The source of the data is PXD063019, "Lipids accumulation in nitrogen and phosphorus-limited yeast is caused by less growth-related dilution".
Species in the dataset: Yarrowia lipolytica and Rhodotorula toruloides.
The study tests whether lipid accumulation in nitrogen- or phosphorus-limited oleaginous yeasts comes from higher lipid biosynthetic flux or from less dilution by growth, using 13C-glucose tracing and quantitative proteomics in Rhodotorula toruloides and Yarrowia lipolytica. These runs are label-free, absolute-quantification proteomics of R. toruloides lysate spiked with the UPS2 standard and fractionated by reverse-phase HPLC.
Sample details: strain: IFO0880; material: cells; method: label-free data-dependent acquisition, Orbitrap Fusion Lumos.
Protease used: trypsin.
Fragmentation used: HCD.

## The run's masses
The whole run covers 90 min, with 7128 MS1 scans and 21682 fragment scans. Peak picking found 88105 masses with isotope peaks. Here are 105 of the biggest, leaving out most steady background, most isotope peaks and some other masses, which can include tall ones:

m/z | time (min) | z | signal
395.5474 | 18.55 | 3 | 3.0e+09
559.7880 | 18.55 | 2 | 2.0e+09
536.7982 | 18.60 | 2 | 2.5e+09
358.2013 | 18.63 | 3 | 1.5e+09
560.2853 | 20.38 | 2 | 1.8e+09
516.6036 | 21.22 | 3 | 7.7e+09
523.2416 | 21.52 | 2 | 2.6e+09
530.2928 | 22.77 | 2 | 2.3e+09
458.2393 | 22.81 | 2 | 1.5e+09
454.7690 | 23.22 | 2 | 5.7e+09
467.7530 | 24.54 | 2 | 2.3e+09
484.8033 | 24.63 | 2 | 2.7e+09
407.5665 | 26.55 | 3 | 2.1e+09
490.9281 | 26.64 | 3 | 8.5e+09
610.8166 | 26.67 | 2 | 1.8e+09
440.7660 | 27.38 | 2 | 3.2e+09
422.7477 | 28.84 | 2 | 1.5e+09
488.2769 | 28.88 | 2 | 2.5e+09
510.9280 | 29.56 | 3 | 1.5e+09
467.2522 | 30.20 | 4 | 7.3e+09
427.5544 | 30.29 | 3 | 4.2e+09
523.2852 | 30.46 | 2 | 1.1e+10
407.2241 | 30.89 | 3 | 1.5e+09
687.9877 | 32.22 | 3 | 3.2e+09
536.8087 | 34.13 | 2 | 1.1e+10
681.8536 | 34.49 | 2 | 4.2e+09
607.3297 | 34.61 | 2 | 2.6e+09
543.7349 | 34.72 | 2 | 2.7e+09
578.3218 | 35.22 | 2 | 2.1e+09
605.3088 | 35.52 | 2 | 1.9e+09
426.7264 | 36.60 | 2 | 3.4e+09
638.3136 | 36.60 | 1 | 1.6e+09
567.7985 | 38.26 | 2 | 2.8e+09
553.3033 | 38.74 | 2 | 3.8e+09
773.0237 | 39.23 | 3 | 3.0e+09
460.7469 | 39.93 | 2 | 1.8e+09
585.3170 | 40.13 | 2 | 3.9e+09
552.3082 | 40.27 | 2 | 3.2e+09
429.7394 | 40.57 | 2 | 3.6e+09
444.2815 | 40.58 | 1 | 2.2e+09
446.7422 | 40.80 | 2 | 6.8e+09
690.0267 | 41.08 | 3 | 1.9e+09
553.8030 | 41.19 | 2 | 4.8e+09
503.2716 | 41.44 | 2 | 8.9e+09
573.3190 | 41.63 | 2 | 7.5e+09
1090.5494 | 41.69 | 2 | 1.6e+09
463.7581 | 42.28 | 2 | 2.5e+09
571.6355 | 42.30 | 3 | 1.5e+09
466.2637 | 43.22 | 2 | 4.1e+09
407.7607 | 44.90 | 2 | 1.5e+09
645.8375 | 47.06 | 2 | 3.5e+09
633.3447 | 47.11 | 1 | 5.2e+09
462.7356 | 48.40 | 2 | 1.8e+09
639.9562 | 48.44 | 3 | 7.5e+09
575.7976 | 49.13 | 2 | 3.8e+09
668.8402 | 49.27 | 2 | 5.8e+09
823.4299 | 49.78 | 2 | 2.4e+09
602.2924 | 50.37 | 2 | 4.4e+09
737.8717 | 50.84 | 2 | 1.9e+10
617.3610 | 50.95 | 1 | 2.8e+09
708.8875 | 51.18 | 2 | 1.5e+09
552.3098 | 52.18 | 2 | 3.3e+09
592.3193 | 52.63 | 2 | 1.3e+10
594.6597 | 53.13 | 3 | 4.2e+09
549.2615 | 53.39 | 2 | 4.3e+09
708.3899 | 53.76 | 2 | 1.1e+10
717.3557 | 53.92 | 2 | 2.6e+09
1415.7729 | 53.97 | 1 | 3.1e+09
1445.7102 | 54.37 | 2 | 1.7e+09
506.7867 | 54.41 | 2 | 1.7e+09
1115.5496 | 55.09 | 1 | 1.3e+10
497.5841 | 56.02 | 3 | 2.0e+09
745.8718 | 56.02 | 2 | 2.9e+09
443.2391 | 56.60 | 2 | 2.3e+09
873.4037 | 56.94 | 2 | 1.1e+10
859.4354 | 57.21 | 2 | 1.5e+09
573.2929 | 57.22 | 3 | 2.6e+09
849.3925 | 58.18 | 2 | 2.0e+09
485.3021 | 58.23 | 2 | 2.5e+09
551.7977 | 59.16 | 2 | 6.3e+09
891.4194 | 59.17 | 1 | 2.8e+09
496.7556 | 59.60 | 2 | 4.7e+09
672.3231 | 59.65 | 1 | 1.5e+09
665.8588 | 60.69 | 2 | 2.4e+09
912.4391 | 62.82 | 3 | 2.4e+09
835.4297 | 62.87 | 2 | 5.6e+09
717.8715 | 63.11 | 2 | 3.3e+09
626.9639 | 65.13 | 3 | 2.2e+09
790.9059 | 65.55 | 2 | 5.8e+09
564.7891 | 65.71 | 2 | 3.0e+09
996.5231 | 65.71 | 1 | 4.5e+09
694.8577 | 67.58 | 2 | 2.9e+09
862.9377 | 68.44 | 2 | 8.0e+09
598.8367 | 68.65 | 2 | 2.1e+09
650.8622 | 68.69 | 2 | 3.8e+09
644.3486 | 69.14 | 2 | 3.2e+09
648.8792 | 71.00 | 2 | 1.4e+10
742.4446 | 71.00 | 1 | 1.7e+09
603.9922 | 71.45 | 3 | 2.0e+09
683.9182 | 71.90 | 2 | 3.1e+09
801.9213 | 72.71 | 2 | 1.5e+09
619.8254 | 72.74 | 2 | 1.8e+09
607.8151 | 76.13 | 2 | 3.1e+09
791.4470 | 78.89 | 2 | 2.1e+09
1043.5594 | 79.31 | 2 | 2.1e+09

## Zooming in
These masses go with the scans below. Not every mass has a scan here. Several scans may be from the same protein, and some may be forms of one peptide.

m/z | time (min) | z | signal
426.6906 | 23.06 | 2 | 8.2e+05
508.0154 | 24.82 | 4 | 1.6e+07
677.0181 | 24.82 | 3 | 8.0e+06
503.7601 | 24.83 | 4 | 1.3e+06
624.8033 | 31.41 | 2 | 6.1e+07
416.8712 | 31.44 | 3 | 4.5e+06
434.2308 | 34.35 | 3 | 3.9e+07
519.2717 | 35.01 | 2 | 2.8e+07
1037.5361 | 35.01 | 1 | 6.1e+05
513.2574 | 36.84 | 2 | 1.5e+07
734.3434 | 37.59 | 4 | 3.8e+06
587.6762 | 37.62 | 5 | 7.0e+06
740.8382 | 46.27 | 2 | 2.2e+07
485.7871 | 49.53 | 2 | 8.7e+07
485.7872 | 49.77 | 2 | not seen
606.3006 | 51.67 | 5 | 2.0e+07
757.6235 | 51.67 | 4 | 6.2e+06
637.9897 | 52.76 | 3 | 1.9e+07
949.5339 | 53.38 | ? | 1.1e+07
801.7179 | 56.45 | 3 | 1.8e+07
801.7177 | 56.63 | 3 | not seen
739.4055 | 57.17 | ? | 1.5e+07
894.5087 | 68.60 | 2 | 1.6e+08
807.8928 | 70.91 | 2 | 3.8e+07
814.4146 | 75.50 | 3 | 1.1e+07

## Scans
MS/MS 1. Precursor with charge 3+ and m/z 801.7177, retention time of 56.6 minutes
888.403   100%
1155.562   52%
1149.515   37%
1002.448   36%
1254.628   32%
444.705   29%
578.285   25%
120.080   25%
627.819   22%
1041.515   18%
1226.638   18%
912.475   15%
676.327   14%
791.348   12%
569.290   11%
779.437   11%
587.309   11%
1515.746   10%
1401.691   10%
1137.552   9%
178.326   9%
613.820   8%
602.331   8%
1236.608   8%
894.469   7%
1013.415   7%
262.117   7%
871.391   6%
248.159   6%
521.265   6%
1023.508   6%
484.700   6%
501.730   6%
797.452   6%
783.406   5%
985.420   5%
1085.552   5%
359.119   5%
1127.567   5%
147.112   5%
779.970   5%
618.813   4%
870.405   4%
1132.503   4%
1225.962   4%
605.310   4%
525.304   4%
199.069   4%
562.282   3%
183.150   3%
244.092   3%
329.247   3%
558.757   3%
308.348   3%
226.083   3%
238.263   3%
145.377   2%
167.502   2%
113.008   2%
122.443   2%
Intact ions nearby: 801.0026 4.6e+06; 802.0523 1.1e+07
Ion assignments: Imm-F (120.08), y1 (147.11), b2-H2O (199.07), int. EN-H2O (226.08), int. EN (244.09), y2 (248.16), int. FN (262.12), int. DEN (359.12), y8++ (444.71), y9++ (501.73), b9++ (521.27), y5 (562.28), b10++ (578.29), b5 (587.31), b11-H2O++ (618.81), b11++ (627.82), y6 (676.33), b7-H2O (779.44), y7 (791.35), b7 (797.45), y8-H2O (870.41), y8 (888.40), b8-H2O (894.47), b8 (912.48), y9-NH3 (985.42), y9 (1002.45), b9-H2O (1023.51), b9 (1041.52), a10 (1127.57), y10-NH3 (1132.50), y20++ (1137.55), y10 (1149.52), b10 (1155.56), a11 (1226.64), b11-H2O (1236.61), b11 (1254.63), b12 (1401.69), b13 (1515.75)
Interpretation: ESTLRPIDENVFNPDNNAETK [99%]

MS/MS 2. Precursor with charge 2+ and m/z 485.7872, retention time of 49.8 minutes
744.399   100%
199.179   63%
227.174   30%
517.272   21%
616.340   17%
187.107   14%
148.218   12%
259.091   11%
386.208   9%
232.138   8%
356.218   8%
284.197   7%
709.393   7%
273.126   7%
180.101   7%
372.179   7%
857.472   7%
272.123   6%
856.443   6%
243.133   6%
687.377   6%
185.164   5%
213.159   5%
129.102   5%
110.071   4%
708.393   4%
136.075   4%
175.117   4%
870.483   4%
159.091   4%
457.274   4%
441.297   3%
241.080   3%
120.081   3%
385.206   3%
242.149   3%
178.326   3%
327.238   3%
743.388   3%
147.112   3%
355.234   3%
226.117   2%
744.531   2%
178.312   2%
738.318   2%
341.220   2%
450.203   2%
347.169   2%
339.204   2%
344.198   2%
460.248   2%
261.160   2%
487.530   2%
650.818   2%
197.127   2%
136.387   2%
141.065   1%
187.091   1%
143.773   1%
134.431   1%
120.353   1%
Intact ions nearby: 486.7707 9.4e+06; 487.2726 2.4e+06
Ion assignments: y1 (175.12), a2 (199.18), b2 (227.17), y2 (232.14), int. IGA (242.15), b3 (284.20), a4 (327.24), int. IGAV (341.22), y7++ (344.20), y3 (347.17), b4 (355.23), int. VGLD (385.21), y4 (460.25), y5 (517.27), y6 (616.34), y7 (687.38), y8 (744.40), y9 (857.47)
Interpretation: LIGAVGLDGR [99%]

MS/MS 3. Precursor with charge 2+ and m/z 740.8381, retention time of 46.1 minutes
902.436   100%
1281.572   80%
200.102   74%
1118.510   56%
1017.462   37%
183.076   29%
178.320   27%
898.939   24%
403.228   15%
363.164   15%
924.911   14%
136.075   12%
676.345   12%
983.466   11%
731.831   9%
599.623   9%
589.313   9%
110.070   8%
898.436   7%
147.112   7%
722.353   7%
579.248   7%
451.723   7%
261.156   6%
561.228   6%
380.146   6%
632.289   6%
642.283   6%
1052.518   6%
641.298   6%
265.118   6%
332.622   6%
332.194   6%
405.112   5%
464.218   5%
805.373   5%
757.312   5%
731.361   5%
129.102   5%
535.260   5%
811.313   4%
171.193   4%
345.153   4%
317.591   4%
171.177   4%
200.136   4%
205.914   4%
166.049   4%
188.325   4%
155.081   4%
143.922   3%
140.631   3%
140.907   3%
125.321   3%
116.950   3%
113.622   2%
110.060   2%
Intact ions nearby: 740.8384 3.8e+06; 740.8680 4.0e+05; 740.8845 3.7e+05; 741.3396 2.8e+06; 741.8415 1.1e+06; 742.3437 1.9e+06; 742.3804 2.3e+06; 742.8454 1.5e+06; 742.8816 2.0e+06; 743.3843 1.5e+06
Ion assignments: y1-H2O (129.10), Imm-Y (136.08), y1 (147.11), b2-NH3 (183.08), b2 (200.10), y2 (261.16), int. YT (265.12), y3 (332.19), b3-H2O (345.15), b3 (363.16), int. YTD (380.15), y4 (403.23), y8++ (451.72), b4 (464.22), b5-H2O (561.23), b5 (579.25), y5 (589.31), y11-H2O++ (632.29), y11++ (641.30), int. PESWAA (642.28), y6 (676.35), prec-H2O++ (731.83), y7 (805.37), y8 (902.44), y9 (1017.46), y10 (1118.51), y11 (1281.57)
Interpretation: AQYTDPESWAANK [99%]

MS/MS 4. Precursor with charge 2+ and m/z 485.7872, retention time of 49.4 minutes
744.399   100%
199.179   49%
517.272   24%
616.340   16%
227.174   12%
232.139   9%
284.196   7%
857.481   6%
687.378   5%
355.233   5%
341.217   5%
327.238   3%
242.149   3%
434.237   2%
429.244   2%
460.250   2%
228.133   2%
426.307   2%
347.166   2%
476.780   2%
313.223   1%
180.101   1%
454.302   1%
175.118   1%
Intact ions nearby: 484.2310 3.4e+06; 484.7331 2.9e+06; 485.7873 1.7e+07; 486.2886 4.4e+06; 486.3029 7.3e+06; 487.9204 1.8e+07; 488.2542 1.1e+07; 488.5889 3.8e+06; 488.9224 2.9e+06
The same precursor as scan 2 and at about the same time. Recurring here: that scan's y2, y3, y4, y5, y6, y7, y8 and y9.
Ion assignments: y1 (175.12), a2 (199.18), b2 (227.17), int. GAV (228.13), y2 (232.14), int. IGA (242.15), b3 (284.20), a4 (327.24), int. IGAV (341.22), y3 (347.17), b4 (355.23), a5 (426.31), y9++ (429.24), b5 (454.30), y4 (460.25), prec-H2O++ (476.78), y5 (517.27), y6 (616.34), y7 (687.38), y8 (744.40), y9 (857.48)
Interpretation: LIGAVGLDGR [99%]

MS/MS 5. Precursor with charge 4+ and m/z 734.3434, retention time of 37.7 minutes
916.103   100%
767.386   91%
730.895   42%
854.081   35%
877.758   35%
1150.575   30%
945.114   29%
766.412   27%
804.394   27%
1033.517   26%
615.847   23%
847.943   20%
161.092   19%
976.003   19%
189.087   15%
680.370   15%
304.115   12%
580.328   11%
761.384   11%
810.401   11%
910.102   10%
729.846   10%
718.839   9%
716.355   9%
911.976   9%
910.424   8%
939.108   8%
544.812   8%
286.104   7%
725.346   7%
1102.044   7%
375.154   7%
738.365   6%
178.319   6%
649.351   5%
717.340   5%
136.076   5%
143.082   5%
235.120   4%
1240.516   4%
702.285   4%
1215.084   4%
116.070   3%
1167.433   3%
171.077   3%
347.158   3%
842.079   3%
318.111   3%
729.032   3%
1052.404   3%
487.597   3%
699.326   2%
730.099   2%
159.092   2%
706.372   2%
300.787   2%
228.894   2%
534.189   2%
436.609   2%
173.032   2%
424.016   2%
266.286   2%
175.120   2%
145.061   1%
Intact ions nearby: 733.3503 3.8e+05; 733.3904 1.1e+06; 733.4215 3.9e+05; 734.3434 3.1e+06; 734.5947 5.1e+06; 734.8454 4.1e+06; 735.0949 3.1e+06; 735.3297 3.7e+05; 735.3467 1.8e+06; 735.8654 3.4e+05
Ion assignments: Imm-Y (136.08), int. AA (143.08), a2 (161.09), b2-H2O (171.08), y1 (175.12), b2 (189.09), int. PH (235.12), b3-H2O (286.10), b3 (304.12), int. DAM (318.11), a4 (347.16), b4 (375.15), y13+++ (487.60), y9++ (544.81), y10++ (580.33), y11++ (615.85), y12++ (680.37), b13++ (702.29), prec-H2O++++ (729.85), prec-NH3++++ (730.10), y13++ (730.90), y14++ (766.41), y21+++ (767.39), y22+++ (810.40), y15++ (847.94), y23+++ (854.08), y24+++ (877.76), y16++ (911.98), y25+++ (916.10), y26+++ (945.11), y18++ (976.00), y19++ (1033.52), y20++ (1102.04), y21++ (1150.58), y22++ (1215.08)
Interpretation: TSDAMEPHDGAQYATEAAGLHQQRPPR [99%]

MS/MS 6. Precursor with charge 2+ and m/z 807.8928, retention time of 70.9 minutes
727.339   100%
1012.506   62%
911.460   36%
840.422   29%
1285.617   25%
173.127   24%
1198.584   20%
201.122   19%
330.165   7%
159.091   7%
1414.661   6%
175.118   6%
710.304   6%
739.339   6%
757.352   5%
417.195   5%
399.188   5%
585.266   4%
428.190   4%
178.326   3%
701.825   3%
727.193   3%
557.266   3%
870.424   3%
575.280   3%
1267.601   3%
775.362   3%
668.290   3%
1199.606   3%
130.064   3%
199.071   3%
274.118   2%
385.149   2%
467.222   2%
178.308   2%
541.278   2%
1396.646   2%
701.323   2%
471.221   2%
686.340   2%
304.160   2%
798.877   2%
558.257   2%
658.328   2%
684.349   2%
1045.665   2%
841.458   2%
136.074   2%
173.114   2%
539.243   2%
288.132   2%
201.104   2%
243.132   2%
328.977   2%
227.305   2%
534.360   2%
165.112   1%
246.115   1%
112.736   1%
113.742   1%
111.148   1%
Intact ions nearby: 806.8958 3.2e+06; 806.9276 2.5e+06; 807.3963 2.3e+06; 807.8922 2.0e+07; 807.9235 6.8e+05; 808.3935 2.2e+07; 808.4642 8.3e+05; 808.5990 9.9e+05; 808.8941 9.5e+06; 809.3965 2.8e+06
Ion assignments: Imm-Y (136.07), Imm-W (159.09), a2 (173.13), y1 (175.12), b2 (201.12), int. LE (243.13), int. SW (274.12), int. WT (288.13), y2 (304.16), b3 (330.17), b4-H2O (399.19), b4 (417.20), y3 (467.22), b5-H2O (585.27), y5-NH3 (710.30), y5 (727.34), b7-H2O (757.35), b7 (775.36), prec-H2O++ (798.88), y6 (840.42), b8-H2O (870.42), y7 (911.46), y8 (1012.51), y9 (1198.58), y10-H2O (1267.60), y10 (1285.62), y11-H2O (1396.65), y11 (1414.66)
Interpretation: SLESWTAIPYYER [99%]

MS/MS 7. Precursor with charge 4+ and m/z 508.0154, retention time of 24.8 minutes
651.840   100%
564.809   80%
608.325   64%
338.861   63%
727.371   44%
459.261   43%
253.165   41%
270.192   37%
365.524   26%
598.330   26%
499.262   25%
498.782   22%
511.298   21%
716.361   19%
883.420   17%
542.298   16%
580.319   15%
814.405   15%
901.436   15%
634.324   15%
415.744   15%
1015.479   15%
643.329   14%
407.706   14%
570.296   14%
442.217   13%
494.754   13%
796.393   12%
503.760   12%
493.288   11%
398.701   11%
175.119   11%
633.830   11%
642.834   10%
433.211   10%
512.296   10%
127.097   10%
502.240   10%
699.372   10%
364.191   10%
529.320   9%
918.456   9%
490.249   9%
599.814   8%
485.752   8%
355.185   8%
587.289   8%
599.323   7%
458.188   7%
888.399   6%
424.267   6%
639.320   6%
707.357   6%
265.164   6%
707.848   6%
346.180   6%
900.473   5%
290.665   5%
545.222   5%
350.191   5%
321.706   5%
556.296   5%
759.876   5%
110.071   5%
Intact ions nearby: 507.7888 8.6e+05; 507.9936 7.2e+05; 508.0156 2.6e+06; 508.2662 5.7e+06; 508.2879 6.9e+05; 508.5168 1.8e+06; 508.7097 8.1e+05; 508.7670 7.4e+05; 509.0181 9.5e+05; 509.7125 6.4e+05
Ion assignments: y1 (175.12), b2-NH3 (253.17), y4++ (265.16), b2 (270.19), b6-H2O++ (290.67), y5++ (321.71), y9+++ (338.86), b7-H2O++ (355.19), b7++ (364.19), b8-H2O++ (398.70), b8++ (407.71), y7++ (415.74), b4 (424.27), b9-H2O++ (442.22), int. PGSSE (458.19), y8++ (459.26), b5-H2O (493.29), y9-H2O++ (498.78), prec-NH3++++ (503.76), b5 (511.30), y4-NH3 (512.30), y4 (529.32), int. PGSSES (545.22), y10-NH3++ (556.30), y10++ (564.81), b6-H2O (580.32), y17+++ (587.29), b6 (598.33), y11-H2O++ (599.32), y11-NH3++ (599.81), y11++ (608.33), y18+++ (639.32), y12-H2O++ (642.83), y12-NH3++ (643.33), y12++ (651.84), y13-H2O++ (707.36), y13-NH3++ (707.85), y13++ (716.36), b7 (727.37), y14++ (759.88), b8-H2O (796.39), b8 (814.41), b9-H2O (883.42), b9 (901.44), b10 (1015.48)
Interpretation: LRPGSSESSNPSSTLPTRR [99%]

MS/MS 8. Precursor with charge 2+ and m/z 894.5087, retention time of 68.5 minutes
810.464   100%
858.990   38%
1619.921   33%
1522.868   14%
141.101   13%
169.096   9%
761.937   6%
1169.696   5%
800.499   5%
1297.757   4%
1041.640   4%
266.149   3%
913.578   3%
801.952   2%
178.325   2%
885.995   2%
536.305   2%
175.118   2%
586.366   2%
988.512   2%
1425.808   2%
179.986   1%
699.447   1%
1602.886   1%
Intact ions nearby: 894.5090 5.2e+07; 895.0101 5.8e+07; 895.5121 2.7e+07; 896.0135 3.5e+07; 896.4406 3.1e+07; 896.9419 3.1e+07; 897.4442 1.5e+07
Ion assignments: a2 (141.10), b2 (169.10), y1 (175.12), b3 (266.15), y5 (586.37), y6 (699.45), y13++ (761.94), y7 (800.50), y14-NH3++ (801.95), y14++ (810.46), y15++ (858.99), prec-NH3++ (886.00), y8 (913.58), b9 (988.51), y9 (1041.64), y10 (1169.70), y11 (1297.76), y12 (1425.81), y13 (1522.87), y14-NH3 (1602.89), y14 (1619.92)
Interpretation: APPPQQQQITLGQILR [99%]

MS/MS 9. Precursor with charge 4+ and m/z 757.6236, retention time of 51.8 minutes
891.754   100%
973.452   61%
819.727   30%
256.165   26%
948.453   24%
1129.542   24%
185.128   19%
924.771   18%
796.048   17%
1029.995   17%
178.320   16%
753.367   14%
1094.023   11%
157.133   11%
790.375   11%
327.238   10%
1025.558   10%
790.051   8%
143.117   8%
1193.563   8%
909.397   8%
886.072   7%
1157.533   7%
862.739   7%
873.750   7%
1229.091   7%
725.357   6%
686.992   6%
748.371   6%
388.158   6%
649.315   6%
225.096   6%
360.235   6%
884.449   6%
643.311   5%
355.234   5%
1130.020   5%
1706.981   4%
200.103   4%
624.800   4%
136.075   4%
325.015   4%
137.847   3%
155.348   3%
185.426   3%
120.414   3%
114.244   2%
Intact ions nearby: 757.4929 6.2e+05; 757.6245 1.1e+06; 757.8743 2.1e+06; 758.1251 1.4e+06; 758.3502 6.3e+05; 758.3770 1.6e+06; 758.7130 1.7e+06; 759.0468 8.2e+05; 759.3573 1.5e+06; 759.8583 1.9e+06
Ion assignments: Imm-Y (136.08), a2 (157.13), b2 (185.13), int. AQ (200.10), int. SH (225.10), b3 (256.17), a4 (327.24), b4 (355.23), y3 (360.24), y11++ (624.80), y18+++ (686.99), y6 (725.36), y20+++ (753.37), y21+++ (796.05), y22+++ (819.73), y23+++ (862.74), y24+++ (891.75), y25+++ (924.77), y26+++ (948.45), y17++ (973.45), y18++ (1030.00), y19++ (1094.02), y20++ (1129.54), y21++ (1193.56), y22++ (1229.09)
Interpretation: LAAVSEAQAQLPEAERDSHALDSYDGRK [90%]

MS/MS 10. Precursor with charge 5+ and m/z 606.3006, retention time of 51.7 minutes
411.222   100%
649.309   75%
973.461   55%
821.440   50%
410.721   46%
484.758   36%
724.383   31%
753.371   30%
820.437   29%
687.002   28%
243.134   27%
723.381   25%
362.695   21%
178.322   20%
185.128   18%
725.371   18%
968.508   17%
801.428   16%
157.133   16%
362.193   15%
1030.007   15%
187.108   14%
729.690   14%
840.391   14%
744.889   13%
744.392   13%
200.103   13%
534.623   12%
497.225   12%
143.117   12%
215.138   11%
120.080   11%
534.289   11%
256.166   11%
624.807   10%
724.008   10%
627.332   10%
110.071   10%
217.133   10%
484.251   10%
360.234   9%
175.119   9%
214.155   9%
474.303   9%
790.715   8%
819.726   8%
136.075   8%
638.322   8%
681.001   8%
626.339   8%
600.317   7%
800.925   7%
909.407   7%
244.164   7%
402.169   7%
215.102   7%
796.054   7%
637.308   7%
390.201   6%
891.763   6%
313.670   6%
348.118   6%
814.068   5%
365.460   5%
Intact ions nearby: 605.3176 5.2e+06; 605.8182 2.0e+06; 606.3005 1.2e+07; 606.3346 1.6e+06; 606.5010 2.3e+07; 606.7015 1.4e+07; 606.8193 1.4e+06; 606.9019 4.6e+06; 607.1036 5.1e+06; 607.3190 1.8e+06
The same neutral mass as scan 9, at another charge and at about the same time. The peaks in common include scan 9's y11++, y17++, y18++, y18+++, y20+++, y21+++, y22+++ and y24+++.
Ion assignments: Imm-H (110.07), Imm-Y (136.08), a2 (157.13), b2 (185.13), b3 (256.17), y3 (360.23), y11++ (624.81), y5 (638.32), y17+++ (649.31), y18+++ (687.00), y6 (725.37), y19+++ (729.69), y20+++ (753.37), y21+++ (796.05), y22+++ (819.73), y7 (840.39), y24+++ (891.76), y17++ (973.46), y18++ (1030.01)
Interpretation: LAAVSEAQAQLPEAERDSHALDSYDGRK [99%]

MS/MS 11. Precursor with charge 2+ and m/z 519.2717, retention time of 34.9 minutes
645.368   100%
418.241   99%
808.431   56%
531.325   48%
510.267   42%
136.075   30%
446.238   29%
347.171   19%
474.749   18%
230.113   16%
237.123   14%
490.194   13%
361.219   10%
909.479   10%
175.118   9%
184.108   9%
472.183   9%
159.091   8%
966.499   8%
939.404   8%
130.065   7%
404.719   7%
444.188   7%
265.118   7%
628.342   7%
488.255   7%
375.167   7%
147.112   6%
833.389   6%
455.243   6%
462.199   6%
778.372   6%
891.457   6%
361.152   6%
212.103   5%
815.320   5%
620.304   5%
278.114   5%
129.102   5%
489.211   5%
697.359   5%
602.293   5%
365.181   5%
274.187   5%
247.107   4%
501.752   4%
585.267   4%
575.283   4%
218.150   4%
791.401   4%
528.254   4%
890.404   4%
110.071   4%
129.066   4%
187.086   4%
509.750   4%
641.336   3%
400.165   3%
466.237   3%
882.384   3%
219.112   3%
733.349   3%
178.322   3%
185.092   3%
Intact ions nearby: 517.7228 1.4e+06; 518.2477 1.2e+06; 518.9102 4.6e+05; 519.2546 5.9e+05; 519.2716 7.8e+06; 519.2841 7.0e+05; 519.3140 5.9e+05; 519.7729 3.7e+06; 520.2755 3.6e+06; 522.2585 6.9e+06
Ion assignments: b2 (129.07), Imm-Y (136.08), y1 (175.12), b3-H2O (212.10), b3 (230.11), int. TY-CO (237.12), int. TY-H2O (247.11), int. TY (265.12), y2 (274.19), int. YN (278.11), y3 (361.22), b4-H2O (375.17), y7++ (404.72), y4 (418.24), y8-H2O++ (446.24), y8++ (455.24), y9-H2O++ (474.75), b5-H2O (489.21), b5-NH3 (490.19), prec-H2O++ (510.27), y5 (531.33), b6-H2O (602.29), b6 (620.30), y6-NH3 (628.34), y6 (645.37), y7-NH3 (791.40), y7 (808.43), y8 (909.48), y9 (966.50)
Interpretation: AGTYNLGSVR [99%]

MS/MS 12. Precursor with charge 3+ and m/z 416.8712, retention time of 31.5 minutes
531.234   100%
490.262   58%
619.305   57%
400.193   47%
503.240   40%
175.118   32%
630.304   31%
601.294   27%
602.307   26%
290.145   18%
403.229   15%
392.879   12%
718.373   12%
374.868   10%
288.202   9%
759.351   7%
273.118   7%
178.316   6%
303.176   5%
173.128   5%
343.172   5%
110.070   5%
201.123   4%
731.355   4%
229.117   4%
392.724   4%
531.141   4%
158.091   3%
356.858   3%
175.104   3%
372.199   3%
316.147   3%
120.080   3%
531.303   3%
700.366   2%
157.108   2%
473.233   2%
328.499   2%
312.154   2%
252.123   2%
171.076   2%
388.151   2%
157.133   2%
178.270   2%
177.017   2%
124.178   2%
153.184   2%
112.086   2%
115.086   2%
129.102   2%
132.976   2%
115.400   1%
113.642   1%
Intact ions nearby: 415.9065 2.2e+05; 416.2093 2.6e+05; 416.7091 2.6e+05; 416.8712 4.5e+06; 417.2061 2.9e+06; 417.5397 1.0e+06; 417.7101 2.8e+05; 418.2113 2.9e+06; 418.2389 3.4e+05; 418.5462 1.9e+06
Ion assignments: Imm-R-NH3 (112.09), y1-H2O (157.11), y1-NH3 (158.09), int. SL-CO (173.13), y1 (175.12), int. SL (201.12), int. VE (229.12), y2-NH3 (273.12), y2 (290.15), b3 (343.17), a4 (372.20), b4 (400.19), y3 (403.23), y4-NH3 (473.23), y4 (490.26), a5 (503.24), b5 (531.23), y5-H2O (601.29), a6 (602.31), y5 (619.31), b6 (630.30), y6-H2O (700.37), y6 (718.37), a7 (731.36), b7 (759.35)
Interpretation: RGEGMVESLDR [99%]

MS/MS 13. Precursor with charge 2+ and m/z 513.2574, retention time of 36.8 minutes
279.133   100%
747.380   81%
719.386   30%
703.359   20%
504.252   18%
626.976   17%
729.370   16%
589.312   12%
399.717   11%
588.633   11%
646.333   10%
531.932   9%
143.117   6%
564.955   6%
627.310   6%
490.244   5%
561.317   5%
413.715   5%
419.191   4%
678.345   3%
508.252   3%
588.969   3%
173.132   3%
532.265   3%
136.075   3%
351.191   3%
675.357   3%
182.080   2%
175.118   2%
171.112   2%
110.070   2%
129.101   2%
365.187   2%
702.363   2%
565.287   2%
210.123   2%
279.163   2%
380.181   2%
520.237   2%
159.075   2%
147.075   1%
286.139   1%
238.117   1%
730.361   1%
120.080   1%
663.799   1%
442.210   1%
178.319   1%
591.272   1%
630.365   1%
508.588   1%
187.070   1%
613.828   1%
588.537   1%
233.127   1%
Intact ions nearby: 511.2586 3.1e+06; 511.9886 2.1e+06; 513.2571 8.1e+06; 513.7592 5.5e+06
Ion assignments: none made
Interpretation: not identified

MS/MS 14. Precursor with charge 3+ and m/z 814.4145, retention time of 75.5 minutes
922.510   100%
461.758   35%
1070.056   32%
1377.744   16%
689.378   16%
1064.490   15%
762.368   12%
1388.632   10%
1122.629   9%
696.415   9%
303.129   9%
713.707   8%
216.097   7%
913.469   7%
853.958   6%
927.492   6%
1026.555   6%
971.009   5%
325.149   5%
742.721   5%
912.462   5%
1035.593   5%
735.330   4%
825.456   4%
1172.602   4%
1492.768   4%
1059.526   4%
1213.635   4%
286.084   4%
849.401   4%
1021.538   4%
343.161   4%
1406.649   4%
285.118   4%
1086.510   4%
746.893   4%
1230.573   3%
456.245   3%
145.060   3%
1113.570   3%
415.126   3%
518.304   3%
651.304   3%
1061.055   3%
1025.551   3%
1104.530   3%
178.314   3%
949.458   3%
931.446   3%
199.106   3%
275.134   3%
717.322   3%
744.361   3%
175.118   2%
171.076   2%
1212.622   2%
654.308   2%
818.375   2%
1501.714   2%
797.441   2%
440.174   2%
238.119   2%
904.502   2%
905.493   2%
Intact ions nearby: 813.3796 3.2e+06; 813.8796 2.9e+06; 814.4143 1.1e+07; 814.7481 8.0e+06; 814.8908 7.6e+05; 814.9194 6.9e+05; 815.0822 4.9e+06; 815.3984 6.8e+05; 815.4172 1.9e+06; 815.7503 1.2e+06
Ion assignments: b2 (145.06), y1 (175.12), int. PT (199.11), b3 (216.10), a4 (275.13), b4-H2O (285.12), b4 (303.13), int. PSAS (343.16), int. PSASL (456.25), y8++ (461.76), y9++ (518.30), y13++ (689.38), y6 (696.42), b8-H2O (717.32), b8 (735.33), y21+++ (742.72), y14++ (746.89), b9-H2O (818.38), y7 (825.46), y16++ (853.96), y8-H2O (904.50), y8-NH3 (905.49), y8 (922.51), y17++ (927.49), b10-H2O (931.45), b10 (949.46), y18++ (971.01), y19++ (1021.54), y9 (1035.59), y20-H2O++ (1061.06), b11 (1064.49), y20++ (1070.06), y21++ (1113.57), y10 (1122.63), b13-H2O (1230.57), y13 (1377.74), b15-H2O (1388.63), b15 (1406.65), y14 (1492.77), b16-H2O (1501.71)
Interpretation: SGASPTSFTLDPSASLPEGTLHLR [99%]

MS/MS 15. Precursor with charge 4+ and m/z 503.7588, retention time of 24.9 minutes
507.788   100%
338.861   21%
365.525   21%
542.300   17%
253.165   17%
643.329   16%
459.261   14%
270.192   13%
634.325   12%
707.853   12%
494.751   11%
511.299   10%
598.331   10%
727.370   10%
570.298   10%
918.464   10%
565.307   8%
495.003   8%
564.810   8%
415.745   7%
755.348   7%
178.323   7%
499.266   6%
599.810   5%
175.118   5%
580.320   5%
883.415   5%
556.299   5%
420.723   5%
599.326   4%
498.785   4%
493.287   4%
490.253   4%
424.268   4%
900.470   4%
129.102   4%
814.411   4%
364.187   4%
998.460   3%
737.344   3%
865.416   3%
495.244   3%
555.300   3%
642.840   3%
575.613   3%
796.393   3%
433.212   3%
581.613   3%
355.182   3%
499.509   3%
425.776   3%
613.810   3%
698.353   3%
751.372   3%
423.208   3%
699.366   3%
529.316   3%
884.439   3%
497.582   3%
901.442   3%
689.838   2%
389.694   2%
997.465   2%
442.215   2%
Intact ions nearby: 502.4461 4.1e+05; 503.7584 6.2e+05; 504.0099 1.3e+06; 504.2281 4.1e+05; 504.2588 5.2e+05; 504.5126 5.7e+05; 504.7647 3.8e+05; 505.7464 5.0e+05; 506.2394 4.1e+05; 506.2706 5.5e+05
Against scan 7, the neutral mass is about 17.03 Da lighter. Recurring here: scan 7's b7++, b8, b9, y1, y4, y7++, y8++ and y9+++. Shifted by that mass, divided by the ion's charge: that scan's b10 to 998.46, y10++ to 556.30, y11++ to 599.81, y12++ to 643.33, y13++ to 707.85.
Ion assignments: y1 (175.12), b2-NH3 (253.17), b2 (270.19), y9+++ (338.86), b7-H2O++ (355.18), b7++ (364.19), y7++ (415.75), b4 (424.27), b9-H2O++ (442.22), y8++ (459.26), b5-H2O (493.29), y9-H2O++ (498.79), prec-H2O++++ (499.27), prec-NH3++++ (499.51), y9++ (507.79), b5 (511.30), y4 (529.32), y10++ (556.30), b6-H2O (580.32), y17+++ (581.61), b6 (598.33), y11++ (599.81), y12-H2O++ (634.33), y12++ (643.33), y13++ (707.85), b7 (727.37), y14++ (751.37), b8-H2O (796.39), b8 (814.41), b9-H2O (883.42), b9 (901.44), b10 (998.46)
Interpretation: LRPGSSESSN(-nh3)PSSTLPTRR [75%]

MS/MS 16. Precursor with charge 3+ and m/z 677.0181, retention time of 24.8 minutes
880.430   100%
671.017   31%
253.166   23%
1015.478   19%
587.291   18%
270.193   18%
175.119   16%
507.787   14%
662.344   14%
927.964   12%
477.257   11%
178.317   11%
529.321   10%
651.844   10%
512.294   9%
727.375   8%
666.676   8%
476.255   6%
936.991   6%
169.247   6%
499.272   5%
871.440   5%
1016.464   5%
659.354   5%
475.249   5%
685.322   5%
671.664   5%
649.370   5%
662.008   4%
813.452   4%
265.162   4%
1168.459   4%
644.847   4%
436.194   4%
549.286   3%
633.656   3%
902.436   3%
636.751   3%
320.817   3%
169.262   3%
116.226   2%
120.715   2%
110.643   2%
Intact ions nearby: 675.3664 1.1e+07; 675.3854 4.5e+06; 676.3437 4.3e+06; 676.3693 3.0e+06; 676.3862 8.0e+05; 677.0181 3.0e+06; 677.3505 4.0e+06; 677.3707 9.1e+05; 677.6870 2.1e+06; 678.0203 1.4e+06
Same neutral mass as scan 7, at another charge and at about the same time. Recurring here: scan 7's b2, b7, b10, y1, y4, y4++, y12++ and y17+++.
Ion assignments: y1 (175.12), b2-NH3 (253.17), y4++ (265.16), b2 (270.19), y9-NH3++ (499.27), y9++ (507.79), y4-NH3 (512.29), y4 (529.32), y17+++ (587.29), y12++ (651.84), prec-H2O+++ (671.02), b14-H2O++ (685.32), b7 (727.38), y7-NH3 (813.45), y17-H2O++ (871.44), y17++ (880.43), b18++ (927.96), b10 (1015.48)
Interpretation: LRPGSSESSNPSSTLPTRR [90%]

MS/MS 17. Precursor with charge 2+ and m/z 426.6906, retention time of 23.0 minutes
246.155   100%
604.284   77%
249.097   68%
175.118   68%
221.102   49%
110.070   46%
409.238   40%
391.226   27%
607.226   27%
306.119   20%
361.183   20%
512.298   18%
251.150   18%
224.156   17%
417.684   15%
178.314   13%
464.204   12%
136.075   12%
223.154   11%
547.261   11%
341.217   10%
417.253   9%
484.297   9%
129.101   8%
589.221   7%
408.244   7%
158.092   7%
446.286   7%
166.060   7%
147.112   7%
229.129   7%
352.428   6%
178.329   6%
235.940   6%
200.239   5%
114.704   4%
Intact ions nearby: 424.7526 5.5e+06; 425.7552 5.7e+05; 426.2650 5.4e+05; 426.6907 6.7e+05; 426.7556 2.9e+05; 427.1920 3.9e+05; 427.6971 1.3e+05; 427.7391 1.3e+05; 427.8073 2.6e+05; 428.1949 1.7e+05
Ion assignments: Imm-H (110.07), y1-NH3 (158.09), y1 (175.12), a2 (221.10), y2-NH3 (229.13), y2 (246.16), b2 (249.10), b3 (306.12), y3 (361.18), prec-H2O++ (417.68), y4 (547.26), b5-H2O (589.22), y5 (604.28), b5 (607.23)
Interpretation: (pyro)-QHGWDAR [99%]

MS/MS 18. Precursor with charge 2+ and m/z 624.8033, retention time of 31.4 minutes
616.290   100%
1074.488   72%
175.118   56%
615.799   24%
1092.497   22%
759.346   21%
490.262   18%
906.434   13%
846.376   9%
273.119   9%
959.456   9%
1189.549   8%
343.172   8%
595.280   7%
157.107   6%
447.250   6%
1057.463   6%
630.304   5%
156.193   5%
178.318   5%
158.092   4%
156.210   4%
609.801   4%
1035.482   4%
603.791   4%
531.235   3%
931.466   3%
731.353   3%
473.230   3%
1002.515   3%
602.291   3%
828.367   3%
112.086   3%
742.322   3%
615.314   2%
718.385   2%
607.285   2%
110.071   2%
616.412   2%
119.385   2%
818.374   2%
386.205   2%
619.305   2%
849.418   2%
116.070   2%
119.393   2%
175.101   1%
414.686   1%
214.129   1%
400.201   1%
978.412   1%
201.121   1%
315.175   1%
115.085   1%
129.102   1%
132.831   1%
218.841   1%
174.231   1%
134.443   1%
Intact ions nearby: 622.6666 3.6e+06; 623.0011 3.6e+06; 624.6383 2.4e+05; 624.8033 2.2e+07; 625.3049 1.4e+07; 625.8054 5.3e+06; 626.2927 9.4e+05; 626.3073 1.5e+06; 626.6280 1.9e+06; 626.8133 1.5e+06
Same neutral mass as scan 12, at another charge and at about the same time. Shared peaks include that scan's b3, b5, b6, b7, y1, y4 and y5.
Ion assignments: Imm-R-NH3 (112.09), y1-H2O (157.11), y1-NH3 (158.09), y1 (175.12), int. SL (201.12), b2 (214.13), y2-NH3 (273.12), a3 (315.18), b3 (343.17), y3-NH3 (386.21), b8-H2O++ (414.69), y4-NH3 (473.23), y4 (490.26), b5 (531.24), prec-H2O++ (615.80), prec-NH3++ (616.29), y5 (619.31), b6 (630.30), a7 (731.35), b7-NH3 (742.32), b7 (759.35), b8-H2O (828.37), b8 (846.38), y7 (849.42), y8 (906.43), a9 (931.47), b9 (959.46), y9 (1035.48), b10-NH3 (1057.46), b10 (1074.49), y10 (1092.50)
Interpretation: RGEGMVESLDR [99%]

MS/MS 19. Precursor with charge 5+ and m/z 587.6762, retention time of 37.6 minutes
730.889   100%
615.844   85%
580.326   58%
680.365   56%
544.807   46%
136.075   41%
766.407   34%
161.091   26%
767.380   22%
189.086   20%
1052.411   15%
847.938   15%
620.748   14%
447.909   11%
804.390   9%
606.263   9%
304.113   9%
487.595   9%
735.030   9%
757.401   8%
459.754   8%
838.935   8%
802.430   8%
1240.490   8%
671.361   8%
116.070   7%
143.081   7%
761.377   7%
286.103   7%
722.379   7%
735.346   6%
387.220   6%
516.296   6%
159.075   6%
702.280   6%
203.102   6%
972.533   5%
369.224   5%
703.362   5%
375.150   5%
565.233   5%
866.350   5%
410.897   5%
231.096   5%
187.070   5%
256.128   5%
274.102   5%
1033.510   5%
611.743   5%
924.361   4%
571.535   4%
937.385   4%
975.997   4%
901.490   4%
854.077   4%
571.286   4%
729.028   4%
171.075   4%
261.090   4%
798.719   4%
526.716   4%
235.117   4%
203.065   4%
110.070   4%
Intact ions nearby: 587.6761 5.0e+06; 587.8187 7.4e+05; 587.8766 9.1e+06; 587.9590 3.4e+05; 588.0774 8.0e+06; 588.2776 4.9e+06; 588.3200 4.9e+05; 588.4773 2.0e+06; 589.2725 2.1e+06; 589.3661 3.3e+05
The same neutral mass as scan 5, at another charge and at about the same time. Shared peaks include scan 5's y13++, y13+++, y14++, y15++, y18++, y19++, y21+++ and y23+++.
Ion assignments: Imm-H (110.07), Imm-Y (136.08), int. AA (143.08), int. DA-CO (159.08), a2 (161.09), b2-H2O (171.08), int. DA (187.07), b2 (189.09), int. SD (203.07), int. TE-CO (203.10), int. TE (231.10), int. PH (235.12), int. ME (261.09), int. SDA (274.10), b3-H2O (286.10), b3 (304.11), y3 (369.22), b4 (375.15), y10+++ (387.22), y11+++ (410.90), y7++ (459.75), y13+++ (487.60), y8++ (516.30), y9++ (544.81), y10++ (580.33), int. PHDGAQ (606.26), b12-H2O++ (611.74), y11++ (615.84), b12++ (620.75), y12-H2O++ (671.36), y12++ (680.37), b13++ (702.28), y13-NH3++ (722.38), y13++ (730.89), y20+++ (735.03), y14-H2O++ (757.40), y14++ (766.41), y21+++ (767.38), y15-H2O++ (838.94), y15++ (847.94), y23+++ (854.08), y18++ (976.00), y19++ (1033.51), b12 (1240.49)
Interpretation: TSDAMEPHDGAQYATEAAGLHQQRPPR [99%]

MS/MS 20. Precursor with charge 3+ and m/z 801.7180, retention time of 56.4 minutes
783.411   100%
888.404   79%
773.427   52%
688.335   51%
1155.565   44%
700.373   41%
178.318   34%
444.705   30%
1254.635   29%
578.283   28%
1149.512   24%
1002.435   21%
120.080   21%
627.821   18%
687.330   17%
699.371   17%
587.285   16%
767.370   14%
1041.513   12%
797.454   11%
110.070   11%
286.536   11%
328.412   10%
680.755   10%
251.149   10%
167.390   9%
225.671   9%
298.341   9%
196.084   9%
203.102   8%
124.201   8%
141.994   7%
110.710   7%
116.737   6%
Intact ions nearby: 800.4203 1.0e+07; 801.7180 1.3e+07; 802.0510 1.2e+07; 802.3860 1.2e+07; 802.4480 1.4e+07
The same precursor as scan 1 and at about the same time. Recurring here: scan 1's b10, b10++, b11, b11++, y8, y8++, y9 and y10.
Ion assignments: Imm-F (120.08), y8++ (444.71), b10++ (578.28), b11++ (627.82), b7 (797.45), y8 (888.40), y9 (1002.44), b9 (1041.51), y10 (1149.51), b10 (1155.57), b11 (1254.64)
Interpretation: ESTLRPIDENVFNPDNNAETK [90%]

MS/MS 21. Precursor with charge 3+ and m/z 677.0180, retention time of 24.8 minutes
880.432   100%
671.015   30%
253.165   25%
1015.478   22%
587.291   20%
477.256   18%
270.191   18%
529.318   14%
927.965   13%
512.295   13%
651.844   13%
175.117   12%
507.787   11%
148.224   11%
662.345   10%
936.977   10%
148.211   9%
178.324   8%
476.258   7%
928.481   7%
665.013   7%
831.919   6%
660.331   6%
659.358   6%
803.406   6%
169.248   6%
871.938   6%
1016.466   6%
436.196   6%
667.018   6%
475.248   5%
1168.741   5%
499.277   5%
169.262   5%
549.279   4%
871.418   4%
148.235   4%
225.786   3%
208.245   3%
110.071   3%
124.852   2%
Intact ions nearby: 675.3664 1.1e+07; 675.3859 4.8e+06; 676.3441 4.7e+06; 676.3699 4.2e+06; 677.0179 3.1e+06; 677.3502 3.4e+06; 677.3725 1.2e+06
Same precursor as scan 16 and at about the same time. The peaks in common include that scan's b10, b18++, y1, y4, y9++, y12++, y17++ and y17+++.
Ion assignments: y1 (175.12), b2-NH3 (253.17), b2 (270.19), y9-NH3++ (499.28), y9++ (507.79), y4-NH3 (512.30), y4 (529.32), y17+++ (587.29), y12++ (651.84), prec-H2O+++ (671.02), y15++ (803.41), y16++ (831.92), y17-H2O++ (871.42), y17++ (880.43), b18++ (927.97), b10 (1015.48)
Interpretation: LRPGSSESSNPSSTLPTRR [90%]

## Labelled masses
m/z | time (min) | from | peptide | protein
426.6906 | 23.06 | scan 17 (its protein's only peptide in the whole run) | (pyro)-QHGWDAR | chitin deacetylase (A0A0K3C6E6) (rests on one peptide)
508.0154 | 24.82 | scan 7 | LRPGSSESSNPSSTLPTRR | Rho-GAP domain-containing protein (A0A0K3C6L9)
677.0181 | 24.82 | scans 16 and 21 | LRPGSSESSNPSSTLPTRR | Rho-GAP domain-containing protein (A0A0K3C6L9)
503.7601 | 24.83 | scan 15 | LRPGSSESSN(-nh3)PSSTLPTRR (uncertain) | Rho-GAP domain-containing protein (A0A0K3C6L9), if the peptide is right
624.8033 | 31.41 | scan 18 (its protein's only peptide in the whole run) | RGEGMVESLDR | FGENESH: predicted gene_9.344 protein (A0A0K3CKB7) (rests on one peptide)
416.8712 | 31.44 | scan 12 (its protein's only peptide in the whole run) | RGEGMVESLDR | FGENESH: predicted gene_9.344 protein (A0A0K3CKB7) (rests on one peptide)
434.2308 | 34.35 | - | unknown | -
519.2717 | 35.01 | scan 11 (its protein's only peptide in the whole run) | AGTYNLGSVR | RHTO0S04e05006g1_1 (A0A061AQJ2) (rests on one peptide)
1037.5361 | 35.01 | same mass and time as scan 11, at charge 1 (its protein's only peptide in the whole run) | AGTYNLGSVR | RHTO0S04e05006g1_1 (A0A061AQJ2) (rests on one peptide)
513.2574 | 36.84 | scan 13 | unknown | -
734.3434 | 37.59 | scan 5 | TSDAMEPHDGAQYATEAAGLHQQRPPR | Rho-GAP domain-containing protein (A0A0K3C6L9)
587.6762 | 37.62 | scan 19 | TSDAMEPHDGAQYATEAAGLHQQRPPR | Rho-GAP domain-containing protein (A0A0K3C6L9)
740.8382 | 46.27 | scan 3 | AQYTDPESWAANK | RHTO0S06e02630g1_1 (A0A061AVF2)
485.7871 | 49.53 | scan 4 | LIGAVGLDGR | Proteophosphoglycan ppg4 (A0A0K3CGD1)
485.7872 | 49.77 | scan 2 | LIGAVGLDGR | Proteophosphoglycan ppg4 (A0A0K3CGD1)
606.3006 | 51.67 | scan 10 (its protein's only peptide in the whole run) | LAAVSEAQAQLPEAERDSHALDSYDGRK | CBF/Mak21 family-domain containing protein (A0A2T0AGQ8) (rests on one peptide)
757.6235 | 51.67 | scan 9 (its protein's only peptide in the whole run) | LAAVSEAQAQLPEAERDSHALDSYDGRK | CBF/Mak21 family-domain containing protein (A0A2T0AGQ8) (rests on one peptide)
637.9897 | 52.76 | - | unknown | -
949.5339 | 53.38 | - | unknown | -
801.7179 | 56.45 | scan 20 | ESTLRPIDENVFNPDNNAETK | Rho-GAP domain-containing protein (A0A0K3C6L9)
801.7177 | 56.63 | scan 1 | ESTLRPIDENVFNPDNNAETK | Rho-GAP domain-containing protein (A0A0K3C6L9)
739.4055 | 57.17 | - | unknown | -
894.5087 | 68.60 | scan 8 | APPPQQQQITLGQILR | RHTO0S06e02630g1_1 (A0A061AVF2)
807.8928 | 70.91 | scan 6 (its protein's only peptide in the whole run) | SLESWTAIPYYER | hydroxyacid-oxoacid transhydrogenase (A0A511KF75) (rests on one peptide)
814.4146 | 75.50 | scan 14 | SGASPTSFTLDPSASLPEGTLHLR | Proteophosphoglycan ppg4 (A0A0K3CGD1)

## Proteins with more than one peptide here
- Scans 1, 5, 7, 16, 19, 20 and 21: 3 peptides of Rho-GAP domain-containing protein (FGENESH: predicted gene_2.329, A0A0K3C6L9). These scans cover residues 13-31, 654-674 and 924-950 of its 1026 residues. Scan 15 may belong here too.
- Scans 2, 4 and 14: 2 peptides of Proteophosphoglycan ppg4 (FGENESH: predicted gene_6.415, A0A0K3CGD1). These scans cover residues 192-201 and 273-296 of its 411 residues.
- Scans 3 and 8: 2 peptides of RHTO0S06e02630g1_1 (RHTO0S_06e02630g, A0A061AVF2). These scans cover residues 2-30 of its 57 residues.